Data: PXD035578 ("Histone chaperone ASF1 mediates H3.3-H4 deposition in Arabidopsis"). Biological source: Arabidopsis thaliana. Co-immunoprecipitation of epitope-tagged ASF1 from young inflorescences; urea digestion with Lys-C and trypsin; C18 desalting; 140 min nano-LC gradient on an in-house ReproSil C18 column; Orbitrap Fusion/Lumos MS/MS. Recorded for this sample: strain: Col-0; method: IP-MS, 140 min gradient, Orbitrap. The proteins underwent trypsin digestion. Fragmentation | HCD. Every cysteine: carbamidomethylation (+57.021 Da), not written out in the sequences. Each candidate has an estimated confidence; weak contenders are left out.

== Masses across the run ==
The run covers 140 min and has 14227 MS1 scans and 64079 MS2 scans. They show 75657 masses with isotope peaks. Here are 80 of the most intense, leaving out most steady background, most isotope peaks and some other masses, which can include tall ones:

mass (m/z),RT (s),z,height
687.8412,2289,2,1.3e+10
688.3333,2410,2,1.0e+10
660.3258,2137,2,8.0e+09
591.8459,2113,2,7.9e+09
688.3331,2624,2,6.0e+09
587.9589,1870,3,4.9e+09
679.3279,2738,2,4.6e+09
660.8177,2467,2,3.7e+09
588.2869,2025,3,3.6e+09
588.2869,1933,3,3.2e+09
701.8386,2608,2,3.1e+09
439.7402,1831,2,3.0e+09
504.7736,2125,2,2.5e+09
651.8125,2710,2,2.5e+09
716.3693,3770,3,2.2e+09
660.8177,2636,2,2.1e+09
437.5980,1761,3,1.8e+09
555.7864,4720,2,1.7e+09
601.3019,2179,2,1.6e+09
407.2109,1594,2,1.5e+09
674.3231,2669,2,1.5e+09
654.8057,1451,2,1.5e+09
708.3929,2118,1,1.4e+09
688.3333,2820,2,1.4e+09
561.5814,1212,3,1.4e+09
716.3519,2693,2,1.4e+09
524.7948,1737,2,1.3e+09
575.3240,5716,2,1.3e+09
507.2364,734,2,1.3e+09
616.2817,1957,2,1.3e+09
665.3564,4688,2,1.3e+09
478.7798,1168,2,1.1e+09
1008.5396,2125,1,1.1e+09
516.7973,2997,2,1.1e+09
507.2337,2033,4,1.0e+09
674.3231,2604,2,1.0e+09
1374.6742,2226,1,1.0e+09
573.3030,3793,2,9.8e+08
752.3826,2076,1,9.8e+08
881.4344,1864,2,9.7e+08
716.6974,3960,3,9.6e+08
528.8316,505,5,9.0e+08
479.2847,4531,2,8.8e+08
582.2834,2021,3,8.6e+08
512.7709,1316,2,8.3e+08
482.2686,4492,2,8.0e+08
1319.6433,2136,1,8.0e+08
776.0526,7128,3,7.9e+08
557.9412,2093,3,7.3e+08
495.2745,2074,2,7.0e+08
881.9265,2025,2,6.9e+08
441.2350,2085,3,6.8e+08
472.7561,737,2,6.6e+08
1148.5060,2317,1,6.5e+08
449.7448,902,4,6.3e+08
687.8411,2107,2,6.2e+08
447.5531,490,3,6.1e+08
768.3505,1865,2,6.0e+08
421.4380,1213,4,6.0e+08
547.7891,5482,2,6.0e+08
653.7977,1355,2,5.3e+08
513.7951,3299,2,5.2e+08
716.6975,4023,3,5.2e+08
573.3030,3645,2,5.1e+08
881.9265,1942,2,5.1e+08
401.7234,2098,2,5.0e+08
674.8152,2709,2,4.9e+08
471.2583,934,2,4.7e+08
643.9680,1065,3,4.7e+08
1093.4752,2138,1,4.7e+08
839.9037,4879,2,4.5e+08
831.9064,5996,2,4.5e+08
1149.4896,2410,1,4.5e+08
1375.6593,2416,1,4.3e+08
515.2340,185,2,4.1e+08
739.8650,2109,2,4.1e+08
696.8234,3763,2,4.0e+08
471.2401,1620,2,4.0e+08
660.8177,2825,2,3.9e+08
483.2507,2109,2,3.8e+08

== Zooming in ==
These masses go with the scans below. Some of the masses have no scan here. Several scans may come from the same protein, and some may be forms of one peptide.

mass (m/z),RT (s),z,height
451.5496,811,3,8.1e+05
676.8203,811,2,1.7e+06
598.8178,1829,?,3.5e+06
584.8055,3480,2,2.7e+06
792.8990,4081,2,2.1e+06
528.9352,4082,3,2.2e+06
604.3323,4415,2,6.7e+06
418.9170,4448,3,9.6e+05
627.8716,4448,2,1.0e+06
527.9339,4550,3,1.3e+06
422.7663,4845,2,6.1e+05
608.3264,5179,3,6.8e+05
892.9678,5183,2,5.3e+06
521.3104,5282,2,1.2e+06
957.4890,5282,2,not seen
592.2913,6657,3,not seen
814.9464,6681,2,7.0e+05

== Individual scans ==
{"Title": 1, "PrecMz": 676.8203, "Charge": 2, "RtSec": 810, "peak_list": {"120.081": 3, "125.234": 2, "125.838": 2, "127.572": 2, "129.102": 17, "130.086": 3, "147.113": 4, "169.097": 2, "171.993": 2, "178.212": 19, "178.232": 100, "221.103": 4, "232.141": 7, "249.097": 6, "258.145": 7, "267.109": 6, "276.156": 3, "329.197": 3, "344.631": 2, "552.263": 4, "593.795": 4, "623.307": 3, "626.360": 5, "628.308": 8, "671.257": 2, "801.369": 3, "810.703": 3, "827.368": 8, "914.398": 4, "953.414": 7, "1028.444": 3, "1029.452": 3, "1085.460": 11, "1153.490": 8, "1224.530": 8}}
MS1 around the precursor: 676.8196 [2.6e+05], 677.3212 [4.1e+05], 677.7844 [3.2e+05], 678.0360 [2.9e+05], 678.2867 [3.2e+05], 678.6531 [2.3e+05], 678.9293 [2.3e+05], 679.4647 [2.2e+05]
Suggested sequence: KAAESQDAFEEK [0.99]
Assigned peaks: 147.113 = y1, 276.156 = y2, 552.263 = y4, 623.307 = y5, 953.414 = y8, 1153.490 = y10, 1224.530 = y11, 801.369 = b8, 129.102 = y1-H2O, 130.086 = y1-NH3, 258.145 = y2-H2O, 120.081 = imm F
Likely interfering peptide: EHGNSPGYYDGR, 2+, precursor 676.29. Ions: 232.141 = y2, 267.109 = b2, 827.368 = y7, 914.398 = y8, 1028.444 = y9, 1085.460 = y10

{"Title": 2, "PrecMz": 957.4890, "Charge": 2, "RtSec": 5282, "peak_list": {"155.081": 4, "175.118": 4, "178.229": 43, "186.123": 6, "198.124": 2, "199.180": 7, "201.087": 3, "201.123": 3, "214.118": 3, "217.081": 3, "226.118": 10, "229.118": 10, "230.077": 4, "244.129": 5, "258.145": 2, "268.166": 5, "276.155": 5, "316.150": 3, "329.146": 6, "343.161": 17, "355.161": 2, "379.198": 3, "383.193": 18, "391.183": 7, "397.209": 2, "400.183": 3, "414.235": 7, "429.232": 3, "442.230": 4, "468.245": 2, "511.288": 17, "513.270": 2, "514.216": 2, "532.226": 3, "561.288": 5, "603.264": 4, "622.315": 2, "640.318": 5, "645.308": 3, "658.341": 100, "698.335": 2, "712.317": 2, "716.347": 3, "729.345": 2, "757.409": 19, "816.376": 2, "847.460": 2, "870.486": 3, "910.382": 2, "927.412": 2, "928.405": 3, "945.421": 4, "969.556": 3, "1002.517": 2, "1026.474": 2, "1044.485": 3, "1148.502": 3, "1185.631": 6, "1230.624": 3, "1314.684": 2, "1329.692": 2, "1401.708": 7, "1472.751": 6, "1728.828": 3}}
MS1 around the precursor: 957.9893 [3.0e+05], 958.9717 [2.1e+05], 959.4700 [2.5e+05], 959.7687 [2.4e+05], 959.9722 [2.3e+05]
Suggested sequence: LDNVASESEVIVPGIDKE [0.99]
Assigned peaks: 276.155 = y2, 391.183 = y3, 561.288 = y5, 658.341 = y6, 757.409 = y7, 870.486 = y8, 969.556 = y9, 1185.631 = y11, 1314.684 = y12, 1401.708 = y13, 1472.751 = y14, 229.118 = b2, 343.161 = b3, 442.230 = b4, 513.270 = b5, 729.345 = b7, 816.376 = b8, 945.421 = b9, 1044.485 = b10, 258.145 = y2-H2O, 712.317 = b7-NH3, 927.412 = b9-H2O, 1026.474 = b10-H2O, 201.123 = a2, 414.235 = a4, 155.081 = int PG, 186.123 = int NV-CO, 214.118 = int NV, 217.081 = int SE, 230.077 = int DN, 244.129 = int DK, 268.166 = int PGI, 316.150 = int SEV, 329.146 = int DNV, 383.193 = int PGID, 400.183 = int DNVA, 429.232 = int SEVI, 511.288 = int PGIDK

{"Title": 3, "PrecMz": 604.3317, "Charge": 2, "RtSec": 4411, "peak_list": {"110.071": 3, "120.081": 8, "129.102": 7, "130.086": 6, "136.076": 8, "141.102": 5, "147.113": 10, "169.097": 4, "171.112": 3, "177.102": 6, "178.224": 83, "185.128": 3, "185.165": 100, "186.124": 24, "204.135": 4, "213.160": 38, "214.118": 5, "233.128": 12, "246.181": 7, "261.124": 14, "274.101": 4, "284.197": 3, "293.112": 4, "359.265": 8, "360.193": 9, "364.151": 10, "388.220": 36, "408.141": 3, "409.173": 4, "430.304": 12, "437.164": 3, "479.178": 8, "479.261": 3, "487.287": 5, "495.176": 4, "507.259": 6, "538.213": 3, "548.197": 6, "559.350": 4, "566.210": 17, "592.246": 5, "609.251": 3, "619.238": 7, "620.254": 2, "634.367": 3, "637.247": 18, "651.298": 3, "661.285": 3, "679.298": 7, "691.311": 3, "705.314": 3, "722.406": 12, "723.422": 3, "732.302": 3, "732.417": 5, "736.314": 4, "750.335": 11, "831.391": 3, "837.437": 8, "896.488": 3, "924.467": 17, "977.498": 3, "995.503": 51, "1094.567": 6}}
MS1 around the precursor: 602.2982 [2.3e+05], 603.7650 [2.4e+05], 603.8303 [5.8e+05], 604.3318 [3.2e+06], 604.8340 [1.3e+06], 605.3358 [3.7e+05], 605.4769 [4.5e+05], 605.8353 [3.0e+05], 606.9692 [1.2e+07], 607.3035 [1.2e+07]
Suggested sequence: LVASDYEALVK [0.99]
Assigned peaks: 147.113 = y1, 246.181 = y2, 359.265 = y3, 430.304 = y4, 559.350 = y5, 722.406 = y6, 837.437 = y7, 924.467 = y8, 995.503 = y9, 1094.567 = y10, 213.160 = b2, 284.197 = b3, 129.102 = y1-H2O, 130.086 = y1-NH3, 977.498 = y9-H2O, 831.391 = b8-H2O, 185.165 = a2, 171.112 = int VA, 185.128 = int AL, 274.101 = int ASD, 293.112 = int YE, 364.151 = int YEA, 408.141 = int DYE, 437.164 = int ASDY, 479.178 = int DYEA, 495.176 = int SDYE, 136.076 = imm Y

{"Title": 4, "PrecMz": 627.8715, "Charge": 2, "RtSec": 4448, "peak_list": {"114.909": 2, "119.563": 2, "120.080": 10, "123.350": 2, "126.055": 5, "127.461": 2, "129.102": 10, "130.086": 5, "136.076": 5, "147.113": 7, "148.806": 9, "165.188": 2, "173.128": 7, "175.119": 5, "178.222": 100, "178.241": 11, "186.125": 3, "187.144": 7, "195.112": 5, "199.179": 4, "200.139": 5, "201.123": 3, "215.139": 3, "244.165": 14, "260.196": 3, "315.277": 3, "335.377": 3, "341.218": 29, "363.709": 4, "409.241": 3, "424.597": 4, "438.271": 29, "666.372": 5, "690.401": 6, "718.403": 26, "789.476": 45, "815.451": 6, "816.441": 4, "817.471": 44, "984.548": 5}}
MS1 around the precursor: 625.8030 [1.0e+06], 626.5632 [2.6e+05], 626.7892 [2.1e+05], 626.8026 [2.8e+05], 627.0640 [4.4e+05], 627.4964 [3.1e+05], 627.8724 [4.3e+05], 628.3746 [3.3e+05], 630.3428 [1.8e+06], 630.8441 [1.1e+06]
Suggested sequence: GRIPFFVPPPK [0.99]
Assigned peaks: 147.113 = y1, 244.165 = y2, 341.218 = y3, 438.271 = y4, 718.403 = b6, 817.471 = b7, 409.241 = b7^2+, 129.102 = y1-H2O, 130.086 = y1-NH3, 789.476 = a7, 120.080 = imm F

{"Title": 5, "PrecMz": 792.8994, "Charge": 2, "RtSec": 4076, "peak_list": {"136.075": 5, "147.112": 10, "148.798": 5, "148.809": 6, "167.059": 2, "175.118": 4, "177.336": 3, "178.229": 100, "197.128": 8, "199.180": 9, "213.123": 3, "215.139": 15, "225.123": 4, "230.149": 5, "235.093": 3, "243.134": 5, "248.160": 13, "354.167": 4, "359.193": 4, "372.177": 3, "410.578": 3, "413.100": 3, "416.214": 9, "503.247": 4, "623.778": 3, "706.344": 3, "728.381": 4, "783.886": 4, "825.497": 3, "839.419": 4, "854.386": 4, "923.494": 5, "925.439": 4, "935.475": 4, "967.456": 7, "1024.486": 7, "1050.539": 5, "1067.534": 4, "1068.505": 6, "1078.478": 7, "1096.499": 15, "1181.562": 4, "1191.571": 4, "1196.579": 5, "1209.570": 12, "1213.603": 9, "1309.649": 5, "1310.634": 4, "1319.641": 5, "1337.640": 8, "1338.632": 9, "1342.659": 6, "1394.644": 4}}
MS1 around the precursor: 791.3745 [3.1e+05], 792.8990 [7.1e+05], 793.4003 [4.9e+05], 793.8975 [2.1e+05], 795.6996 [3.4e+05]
Suggested sequence: ELEYFREELQTK [0.99]
Assigned peaks: 147.112 = y1, 248.160 = y2, 1050.539 = y8, 1213.603 = y9, 1342.659 = y10, 728.381 = y11^2+, 243.134 = b2, 372.177 = b3, 967.456 = b7, 1096.499 = b8, 1209.570 = b9, 1337.640 = b10, 230.149 = y2-H2O, 359.193 = y3-NH3, 1196.579 = y9-NH3, 225.123 = b2-H2O, 354.167 = b3-H2O, 1078.478 = b8-H2O, 1191.571 = b9-H2O, 1319.641 = b10-H2O, 215.139 = a2, 1068.505 = a8, 1309.649 = a10, 783.886 = prec-H2O^2+, 136.075 = imm Y, 1338.632 = b10 isotope

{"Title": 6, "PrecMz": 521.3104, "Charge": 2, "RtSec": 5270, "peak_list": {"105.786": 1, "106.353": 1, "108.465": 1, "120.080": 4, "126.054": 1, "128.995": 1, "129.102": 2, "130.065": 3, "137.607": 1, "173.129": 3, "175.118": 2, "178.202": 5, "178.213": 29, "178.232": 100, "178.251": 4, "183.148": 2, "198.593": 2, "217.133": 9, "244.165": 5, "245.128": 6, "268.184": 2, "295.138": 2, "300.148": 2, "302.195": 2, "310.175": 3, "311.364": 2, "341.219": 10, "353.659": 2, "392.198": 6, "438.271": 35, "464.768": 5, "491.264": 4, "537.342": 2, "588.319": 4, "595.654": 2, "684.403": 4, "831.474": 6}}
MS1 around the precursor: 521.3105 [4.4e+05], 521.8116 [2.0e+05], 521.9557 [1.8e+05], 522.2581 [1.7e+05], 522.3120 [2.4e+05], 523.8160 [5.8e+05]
Against scan 4, the neutral mass is about 213.12 Da lighter. The peaks in common include that scan's y2, y3 and y4.
Suggested sequence: IPFFVPPPK [0.99]
Assigned peaks: 244.165 = y2, 341.219 = y3, 438.271 = y4, 537.342 = y5, 684.403 = y6, 831.474 = y7, 464.768 = y8^2+, 129.102 = y1-H2O, 183.148 = a2, 392.198 = int PFF, 491.264 = int PFFV, 588.319 = int PFFVP, 120.080 = imm F

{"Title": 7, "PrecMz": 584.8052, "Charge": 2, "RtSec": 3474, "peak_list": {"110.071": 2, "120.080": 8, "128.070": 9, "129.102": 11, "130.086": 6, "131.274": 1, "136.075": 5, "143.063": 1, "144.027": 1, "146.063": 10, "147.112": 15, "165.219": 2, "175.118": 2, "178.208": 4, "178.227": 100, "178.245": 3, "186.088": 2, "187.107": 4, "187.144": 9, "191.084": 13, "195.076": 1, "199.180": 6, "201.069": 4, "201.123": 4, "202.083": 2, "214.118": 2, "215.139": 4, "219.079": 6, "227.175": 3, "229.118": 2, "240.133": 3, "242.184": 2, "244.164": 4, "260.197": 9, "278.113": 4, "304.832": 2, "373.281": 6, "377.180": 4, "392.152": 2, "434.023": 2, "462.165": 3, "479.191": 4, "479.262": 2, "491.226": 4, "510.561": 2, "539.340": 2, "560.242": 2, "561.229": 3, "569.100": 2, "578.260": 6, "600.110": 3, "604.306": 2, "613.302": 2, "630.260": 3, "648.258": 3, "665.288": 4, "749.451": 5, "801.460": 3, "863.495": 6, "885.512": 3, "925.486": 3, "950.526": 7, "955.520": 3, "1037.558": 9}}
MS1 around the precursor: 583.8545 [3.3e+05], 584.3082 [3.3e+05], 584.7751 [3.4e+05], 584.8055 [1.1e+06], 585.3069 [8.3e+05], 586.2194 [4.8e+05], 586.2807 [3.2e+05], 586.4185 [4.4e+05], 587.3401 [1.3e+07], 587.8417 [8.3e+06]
Suggested sequence: MSSNYNVILK [0.99]
Assigned peaks: 147.112 = y1, 260.197 = y2, 373.281 = y3, 749.451 = y6, 863.495 = y7, 950.526 = y8, 1037.558 = y9, 219.079 = b2, 129.102 = y1-H2O, 130.086 = y1-NH3, 242.184 = y2-H2O, 201.069 = b2-H2O, 191.084 = a2, 278.113 = a3, 377.180 = int YNV, 392.152 = int NYN, 491.226 = int NYNV, 136.075 = imm Y

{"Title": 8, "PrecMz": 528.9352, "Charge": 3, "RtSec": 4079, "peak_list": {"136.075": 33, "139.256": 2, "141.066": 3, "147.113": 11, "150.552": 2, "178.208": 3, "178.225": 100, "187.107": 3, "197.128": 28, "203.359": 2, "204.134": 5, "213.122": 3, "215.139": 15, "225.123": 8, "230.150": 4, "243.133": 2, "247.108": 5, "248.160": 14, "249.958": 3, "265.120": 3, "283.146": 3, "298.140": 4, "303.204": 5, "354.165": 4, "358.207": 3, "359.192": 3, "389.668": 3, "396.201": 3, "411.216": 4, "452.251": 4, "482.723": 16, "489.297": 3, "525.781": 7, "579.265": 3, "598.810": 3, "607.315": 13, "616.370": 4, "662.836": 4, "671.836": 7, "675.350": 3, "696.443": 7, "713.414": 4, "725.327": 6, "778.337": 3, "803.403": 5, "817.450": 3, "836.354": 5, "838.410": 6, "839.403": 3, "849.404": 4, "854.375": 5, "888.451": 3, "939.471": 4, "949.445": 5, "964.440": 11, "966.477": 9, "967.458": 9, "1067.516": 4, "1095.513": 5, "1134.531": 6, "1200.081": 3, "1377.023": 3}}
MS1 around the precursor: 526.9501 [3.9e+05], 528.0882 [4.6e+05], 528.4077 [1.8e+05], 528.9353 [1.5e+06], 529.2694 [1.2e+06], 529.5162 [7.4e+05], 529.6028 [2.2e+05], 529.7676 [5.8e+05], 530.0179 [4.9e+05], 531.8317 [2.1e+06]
The same neutral mass as scan 5, in a different charge state and at about the same time. Recurring here: scan 5's b2, b7, y1 and y2.
Suggested sequence: ELEYFREELQTK [0.99]
Assigned peaks: 147.113 = y1, 248.160 = y2, 489.297 = y4, 452.251 = y7^2+, 525.781 = y8^2+, 607.315 = y9^2+, 671.836 = y10^2+, 243.133 = b2, 838.410 = b6, 967.458 = b7, 230.150 = y2-H2O, 358.207 = y3-H2O, 359.192 = y3-NH3, 662.836 = y10-H2O^2+, 225.123 = b2-H2O, 354.165 = b3-H2O, 949.445 = b7-H2O, 215.139 = a2, 136.075 = imm Y

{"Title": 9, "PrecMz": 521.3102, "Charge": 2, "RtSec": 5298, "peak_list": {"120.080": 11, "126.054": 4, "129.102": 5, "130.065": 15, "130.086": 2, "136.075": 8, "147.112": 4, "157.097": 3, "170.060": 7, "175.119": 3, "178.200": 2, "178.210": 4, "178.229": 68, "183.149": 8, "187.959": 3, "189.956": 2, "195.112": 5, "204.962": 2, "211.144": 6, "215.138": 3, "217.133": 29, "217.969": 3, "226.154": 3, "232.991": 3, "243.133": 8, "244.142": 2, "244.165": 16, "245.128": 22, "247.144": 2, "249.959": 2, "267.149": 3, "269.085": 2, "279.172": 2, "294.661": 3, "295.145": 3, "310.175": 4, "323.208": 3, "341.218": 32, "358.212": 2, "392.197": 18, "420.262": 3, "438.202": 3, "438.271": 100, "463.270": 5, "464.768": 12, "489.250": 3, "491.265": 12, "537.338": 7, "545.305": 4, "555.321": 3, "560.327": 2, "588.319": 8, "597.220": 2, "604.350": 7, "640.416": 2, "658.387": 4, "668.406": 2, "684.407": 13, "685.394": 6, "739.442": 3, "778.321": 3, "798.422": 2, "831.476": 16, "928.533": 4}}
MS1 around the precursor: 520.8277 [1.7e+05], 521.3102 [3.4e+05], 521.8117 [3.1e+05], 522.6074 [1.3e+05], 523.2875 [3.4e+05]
The same precursor as scan 6 and at about the same time. Recurring here: scan 6's y2, y3, y4, y5, y6, y7 and y8^2+.
Suggested sequence: IPFFVPPPK [0.99]
Assigned peaks: 147.112 = y1, 244.165 = y2, 341.218 = y3, 438.271 = y4, 537.338 = y5, 684.407 = y6, 831.476 = y7, 928.533 = y8, 464.768 = y8^2+, 211.144 = b2, 358.212 = b3, 604.350 = b5, 129.102 = y1-H2O, 130.086 = y1-NH3, 226.154 = y2-H2O, 323.208 = y3-H2O, 420.262 = y4-H2O, 183.149 = a2, 195.112 = int PP, 217.133 = int PF-CO, 245.128 = int PF, 247.144 = int FV, 267.149 = int FF-CO, 295.145 = int FF, 392.197 = int PFF, 491.265 = int PFFV, 588.319 = int PFFVP, 120.080 = imm F
Likely interfering peptide: RITPSLAYLEQIR, 3+, precursor 520.64. Ions: 175.119 = y1, 545.305 = y4, 555.321 = b5, 658.387 = y5, 668.406 = b6, 739.442 = b7

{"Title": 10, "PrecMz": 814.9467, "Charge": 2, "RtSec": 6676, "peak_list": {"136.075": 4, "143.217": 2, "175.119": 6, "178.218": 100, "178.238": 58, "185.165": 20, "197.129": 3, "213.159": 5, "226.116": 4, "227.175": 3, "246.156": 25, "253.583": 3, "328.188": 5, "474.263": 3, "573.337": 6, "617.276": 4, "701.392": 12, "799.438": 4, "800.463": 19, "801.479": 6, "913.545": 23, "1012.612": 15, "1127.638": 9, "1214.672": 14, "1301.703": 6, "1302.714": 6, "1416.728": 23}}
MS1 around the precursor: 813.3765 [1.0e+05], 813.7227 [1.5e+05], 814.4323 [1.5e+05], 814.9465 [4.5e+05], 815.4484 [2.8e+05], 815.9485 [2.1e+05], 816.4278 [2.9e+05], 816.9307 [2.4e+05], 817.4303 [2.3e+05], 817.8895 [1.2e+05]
Suggested sequence: VIDSSDVIVQVIDAR [0.99]
Assigned peaks: 175.119 = y1, 246.156 = y2, 474.263 = y4, 573.337 = y5, 701.392 = y6, 800.463 = y7, 913.545 = y8, 1012.612 = y9, 1127.638 = y10, 1214.672 = y11, 1301.703 = y12, 1416.728 = y13, 213.159 = b2, 328.188 = b3, 617.276 = b6, 185.165 = a2, 1302.714 = y12 isotope

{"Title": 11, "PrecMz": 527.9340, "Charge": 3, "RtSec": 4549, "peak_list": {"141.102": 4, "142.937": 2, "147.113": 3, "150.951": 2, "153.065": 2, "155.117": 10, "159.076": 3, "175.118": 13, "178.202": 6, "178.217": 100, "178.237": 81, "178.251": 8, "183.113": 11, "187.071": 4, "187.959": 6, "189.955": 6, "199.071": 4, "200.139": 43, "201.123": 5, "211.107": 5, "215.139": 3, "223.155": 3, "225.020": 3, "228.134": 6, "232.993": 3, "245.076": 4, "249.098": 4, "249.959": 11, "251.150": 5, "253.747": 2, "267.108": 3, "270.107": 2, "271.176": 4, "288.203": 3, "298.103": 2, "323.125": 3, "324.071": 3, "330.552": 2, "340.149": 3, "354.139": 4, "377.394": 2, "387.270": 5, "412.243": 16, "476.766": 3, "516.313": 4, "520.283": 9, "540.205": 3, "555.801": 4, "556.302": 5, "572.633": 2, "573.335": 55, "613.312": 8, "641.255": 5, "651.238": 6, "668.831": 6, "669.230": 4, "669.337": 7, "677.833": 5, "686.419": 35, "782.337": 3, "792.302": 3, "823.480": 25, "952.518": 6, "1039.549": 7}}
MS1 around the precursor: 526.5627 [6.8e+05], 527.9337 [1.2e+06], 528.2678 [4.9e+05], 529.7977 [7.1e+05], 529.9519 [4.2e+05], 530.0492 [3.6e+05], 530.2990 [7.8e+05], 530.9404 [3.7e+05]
Suggested sequence: NLEDASEHIGEVLR [0.99]
Assigned peaks: 175.118 = y1, 288.203 = y2, 387.270 = y3, 516.313 = y4, 573.335 = y5, 686.419 = y6, 823.480 = y7, 412.243 = y7^2+, 952.518 = y8, 476.766 = y8^2+, 1039.549 = y9, 520.283 = y9^2+, 555.801 = y10^2+, 613.312 = y11^2+, 677.833 = y12^2+, 228.134 = b2, 271.176 = y2-NH3, 556.302 = y5-NH3, 668.831 = y12-H2O^2+, 211.107 = b2-NH3, 340.149 = b3-NH3, 200.139 = a2, 159.076 = int AS, 187.071 = int DA, 223.155 = int HI-CO, 245.076 = int ED, 249.098 = int EH-H2O, 251.150 = int HI, 267.108 = int EH, 354.139 = int SEH, 669.337 = y12-H2O^2+ isotope

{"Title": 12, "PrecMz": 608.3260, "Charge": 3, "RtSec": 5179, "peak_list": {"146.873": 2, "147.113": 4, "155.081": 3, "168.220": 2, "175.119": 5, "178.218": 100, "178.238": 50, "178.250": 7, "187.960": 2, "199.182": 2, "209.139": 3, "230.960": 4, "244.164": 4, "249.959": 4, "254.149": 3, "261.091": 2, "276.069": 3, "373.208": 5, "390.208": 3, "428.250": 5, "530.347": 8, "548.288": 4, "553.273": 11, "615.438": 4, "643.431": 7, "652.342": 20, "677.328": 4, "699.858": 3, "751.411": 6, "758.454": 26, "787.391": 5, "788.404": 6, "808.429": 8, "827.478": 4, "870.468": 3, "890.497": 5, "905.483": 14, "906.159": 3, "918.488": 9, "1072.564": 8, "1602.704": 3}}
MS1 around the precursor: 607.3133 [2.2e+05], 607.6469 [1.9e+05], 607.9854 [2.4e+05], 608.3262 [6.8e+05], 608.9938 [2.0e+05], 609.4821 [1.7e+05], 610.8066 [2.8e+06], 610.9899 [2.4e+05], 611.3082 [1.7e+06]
Suggested sequence: RIFLIDCPGVVYQSR [0.99]
Assigned peaks: 175.119 = y1, 390.208 = y3, 553.273 = y4, 652.342 = y5, 751.411 = y6, 808.429 = y7, 905.483 = y8, 530.347 = b4, 643.431 = b5, 758.454 = b6, 918.488 = b7, 1072.564 = b9, 615.438 = a5, 890.497 = a7, 254.149 = int PGV

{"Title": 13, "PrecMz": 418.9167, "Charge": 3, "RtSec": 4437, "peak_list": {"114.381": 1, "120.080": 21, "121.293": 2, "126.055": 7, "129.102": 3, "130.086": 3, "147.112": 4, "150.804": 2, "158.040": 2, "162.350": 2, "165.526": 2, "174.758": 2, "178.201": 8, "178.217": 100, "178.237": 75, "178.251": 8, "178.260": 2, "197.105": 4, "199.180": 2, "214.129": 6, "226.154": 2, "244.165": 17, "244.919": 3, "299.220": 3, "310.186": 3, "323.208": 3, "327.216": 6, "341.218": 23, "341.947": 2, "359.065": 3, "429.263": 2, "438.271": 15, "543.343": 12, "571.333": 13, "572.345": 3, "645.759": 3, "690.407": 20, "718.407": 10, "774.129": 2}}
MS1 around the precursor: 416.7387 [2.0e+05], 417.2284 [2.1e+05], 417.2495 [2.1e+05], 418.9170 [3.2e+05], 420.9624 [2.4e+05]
Same neutral mass as scan 4, at another charge and at about the same time. Recurring here: scan 4's b6, y1, y2, y3 and y4.
Suggested sequence: GRIPFFVPPPK [0.99]
Assigned peaks: 147.112 = y1, 244.165 = y2, 341.218 = y3, 438.271 = y4, 214.129 = b2, 327.216 = b3, 571.333 = b5, 718.407 = b6, 129.102 = y1-H2O, 130.086 = y1-NH3, 226.154 = y2-H2O, 323.208 = y3-H2O, 197.105 = b2-NH3, 310.186 = b3-NH3, 299.220 = a3, 543.343 = a5, 690.407 = a6, 120.080 = imm F

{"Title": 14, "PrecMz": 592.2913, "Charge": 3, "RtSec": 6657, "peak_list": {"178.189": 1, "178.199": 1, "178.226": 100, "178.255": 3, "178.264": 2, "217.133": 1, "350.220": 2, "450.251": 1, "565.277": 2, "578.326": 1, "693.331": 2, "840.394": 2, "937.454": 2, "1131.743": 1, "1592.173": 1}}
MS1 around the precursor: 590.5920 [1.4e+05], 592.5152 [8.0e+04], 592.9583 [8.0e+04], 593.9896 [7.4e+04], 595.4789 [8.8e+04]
Suggested sequence: VHLLDMEPFQDAFGR [0.90]
Assigned peaks: 450.251 = y4, 565.277 = y5, 693.331 = y6, 840.394 = y7, 937.454 = y8, 350.220 = b3, 578.326 = b5

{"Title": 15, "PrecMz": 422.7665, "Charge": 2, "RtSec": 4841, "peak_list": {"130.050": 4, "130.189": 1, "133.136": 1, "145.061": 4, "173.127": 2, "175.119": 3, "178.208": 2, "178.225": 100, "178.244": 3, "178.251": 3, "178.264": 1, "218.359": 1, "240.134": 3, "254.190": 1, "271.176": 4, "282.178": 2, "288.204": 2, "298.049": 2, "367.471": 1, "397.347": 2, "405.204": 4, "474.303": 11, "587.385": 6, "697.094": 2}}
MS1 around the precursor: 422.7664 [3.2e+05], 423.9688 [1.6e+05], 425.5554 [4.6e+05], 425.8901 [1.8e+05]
Suggested sequence: GSLLSVLR [0.90]; alternatively GSIIVSLR [0.10]
The fragments do not clearly separate these candidates.
Assigned peaks (first sequence): 175.119 = y1, 288.204 = y2, 474.303 = y4, 587.385 = y5, 145.061 = b2, 271.176 = y2-NH3, 240.134 = b3-H2O

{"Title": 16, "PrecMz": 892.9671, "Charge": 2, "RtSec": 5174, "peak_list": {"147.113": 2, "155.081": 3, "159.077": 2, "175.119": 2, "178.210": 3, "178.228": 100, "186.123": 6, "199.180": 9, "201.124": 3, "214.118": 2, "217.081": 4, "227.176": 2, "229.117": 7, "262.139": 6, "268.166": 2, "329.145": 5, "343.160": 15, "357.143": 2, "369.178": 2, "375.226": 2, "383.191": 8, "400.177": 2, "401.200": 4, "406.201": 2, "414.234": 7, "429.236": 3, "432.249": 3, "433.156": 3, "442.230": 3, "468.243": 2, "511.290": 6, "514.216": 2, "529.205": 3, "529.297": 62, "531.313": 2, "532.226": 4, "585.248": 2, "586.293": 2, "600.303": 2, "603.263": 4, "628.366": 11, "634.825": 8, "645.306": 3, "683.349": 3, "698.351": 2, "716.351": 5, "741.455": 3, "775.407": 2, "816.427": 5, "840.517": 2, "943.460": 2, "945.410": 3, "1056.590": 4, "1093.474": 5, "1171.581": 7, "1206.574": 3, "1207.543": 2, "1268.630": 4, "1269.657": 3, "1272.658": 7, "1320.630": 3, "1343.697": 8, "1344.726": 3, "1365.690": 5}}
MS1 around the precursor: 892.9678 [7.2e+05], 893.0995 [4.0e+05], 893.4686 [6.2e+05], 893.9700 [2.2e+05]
Against scan 2, the neutral mass is about 129.04 Da lighter. Recurring here: scan 2's b2, b3, b4 and b9. Moved by the same mass: that scan's b7 to 600.303 (b6 here), y2 to 147.113 (y1 here), y3 to 262.139 (y2 here), y5 to 432.249 (y4 here), y6 to 529.297 (y5 here).
Suggested sequence: LDNVASESEVIVPGIDK [0.99]
Assigned peaks: 147.113 = y1, 262.139 = y2, 375.226 = y3, 432.249 = y4, 529.297 = y5, 628.366 = y6, 741.455 = y7, 840.517 = y8, 1056.590 = y10, 1272.658 = y12, 1343.697 = y13, 229.117 = b2, 343.160 = b3, 442.230 = b4, 600.303 = b6, 945.410 = b9, 414.234 = y4-H2O, 511.290 = y5-H2O, 201.124 = a2, 268.166 = int PGI, 329.145 = int DNV, 383.191 = int PGID, 429.236 = int SEVI, 433.156 = int SESE

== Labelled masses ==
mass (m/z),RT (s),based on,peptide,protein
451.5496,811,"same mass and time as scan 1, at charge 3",KAAESQDAFEEK,NUG2
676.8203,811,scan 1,KAAESQDAFEEK,NUG2
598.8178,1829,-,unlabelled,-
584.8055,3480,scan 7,MSSNYNVILK,NUG2
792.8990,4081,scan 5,ELEYFREELQTK,NUG2
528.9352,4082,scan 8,ELEYFREELQTK,NUG2
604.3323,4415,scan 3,LVASDYEALVK,NUG2
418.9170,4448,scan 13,GRIPFFVPPPK,NUG2
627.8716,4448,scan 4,GRIPFFVPPPK,NUG2
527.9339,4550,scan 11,NLEDASEHIGEVLR,NUG2
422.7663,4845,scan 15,GSLLSVLR,NUG2
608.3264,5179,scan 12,RIFLIDCPGVVYQSR,NUG2
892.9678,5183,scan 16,LDNVASESEVIVPGIDK,NUG2
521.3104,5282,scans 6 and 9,IPFFVPPPK,NUG2
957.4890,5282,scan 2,LDNVASESEVIVPGIDKE,NUG2
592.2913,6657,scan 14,VHLLDMEPFQDAFGR,NUG2
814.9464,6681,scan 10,VIDSSDVIVQVIDAR,NUG2

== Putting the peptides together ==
- Scans 1, 2, 3, 4, 5, 6, 7, 8, 9, 10, 11, 12, 13, 14, 15 and 16: 13 peptides of Nuclear/nucleolar GTPase 2 (NUG2, Q9C923). These scans cover residues 88-109, 127-141, 150-172, 212-226, 291-298, 355-369, 385-398 and 453-481 of its 576 residues.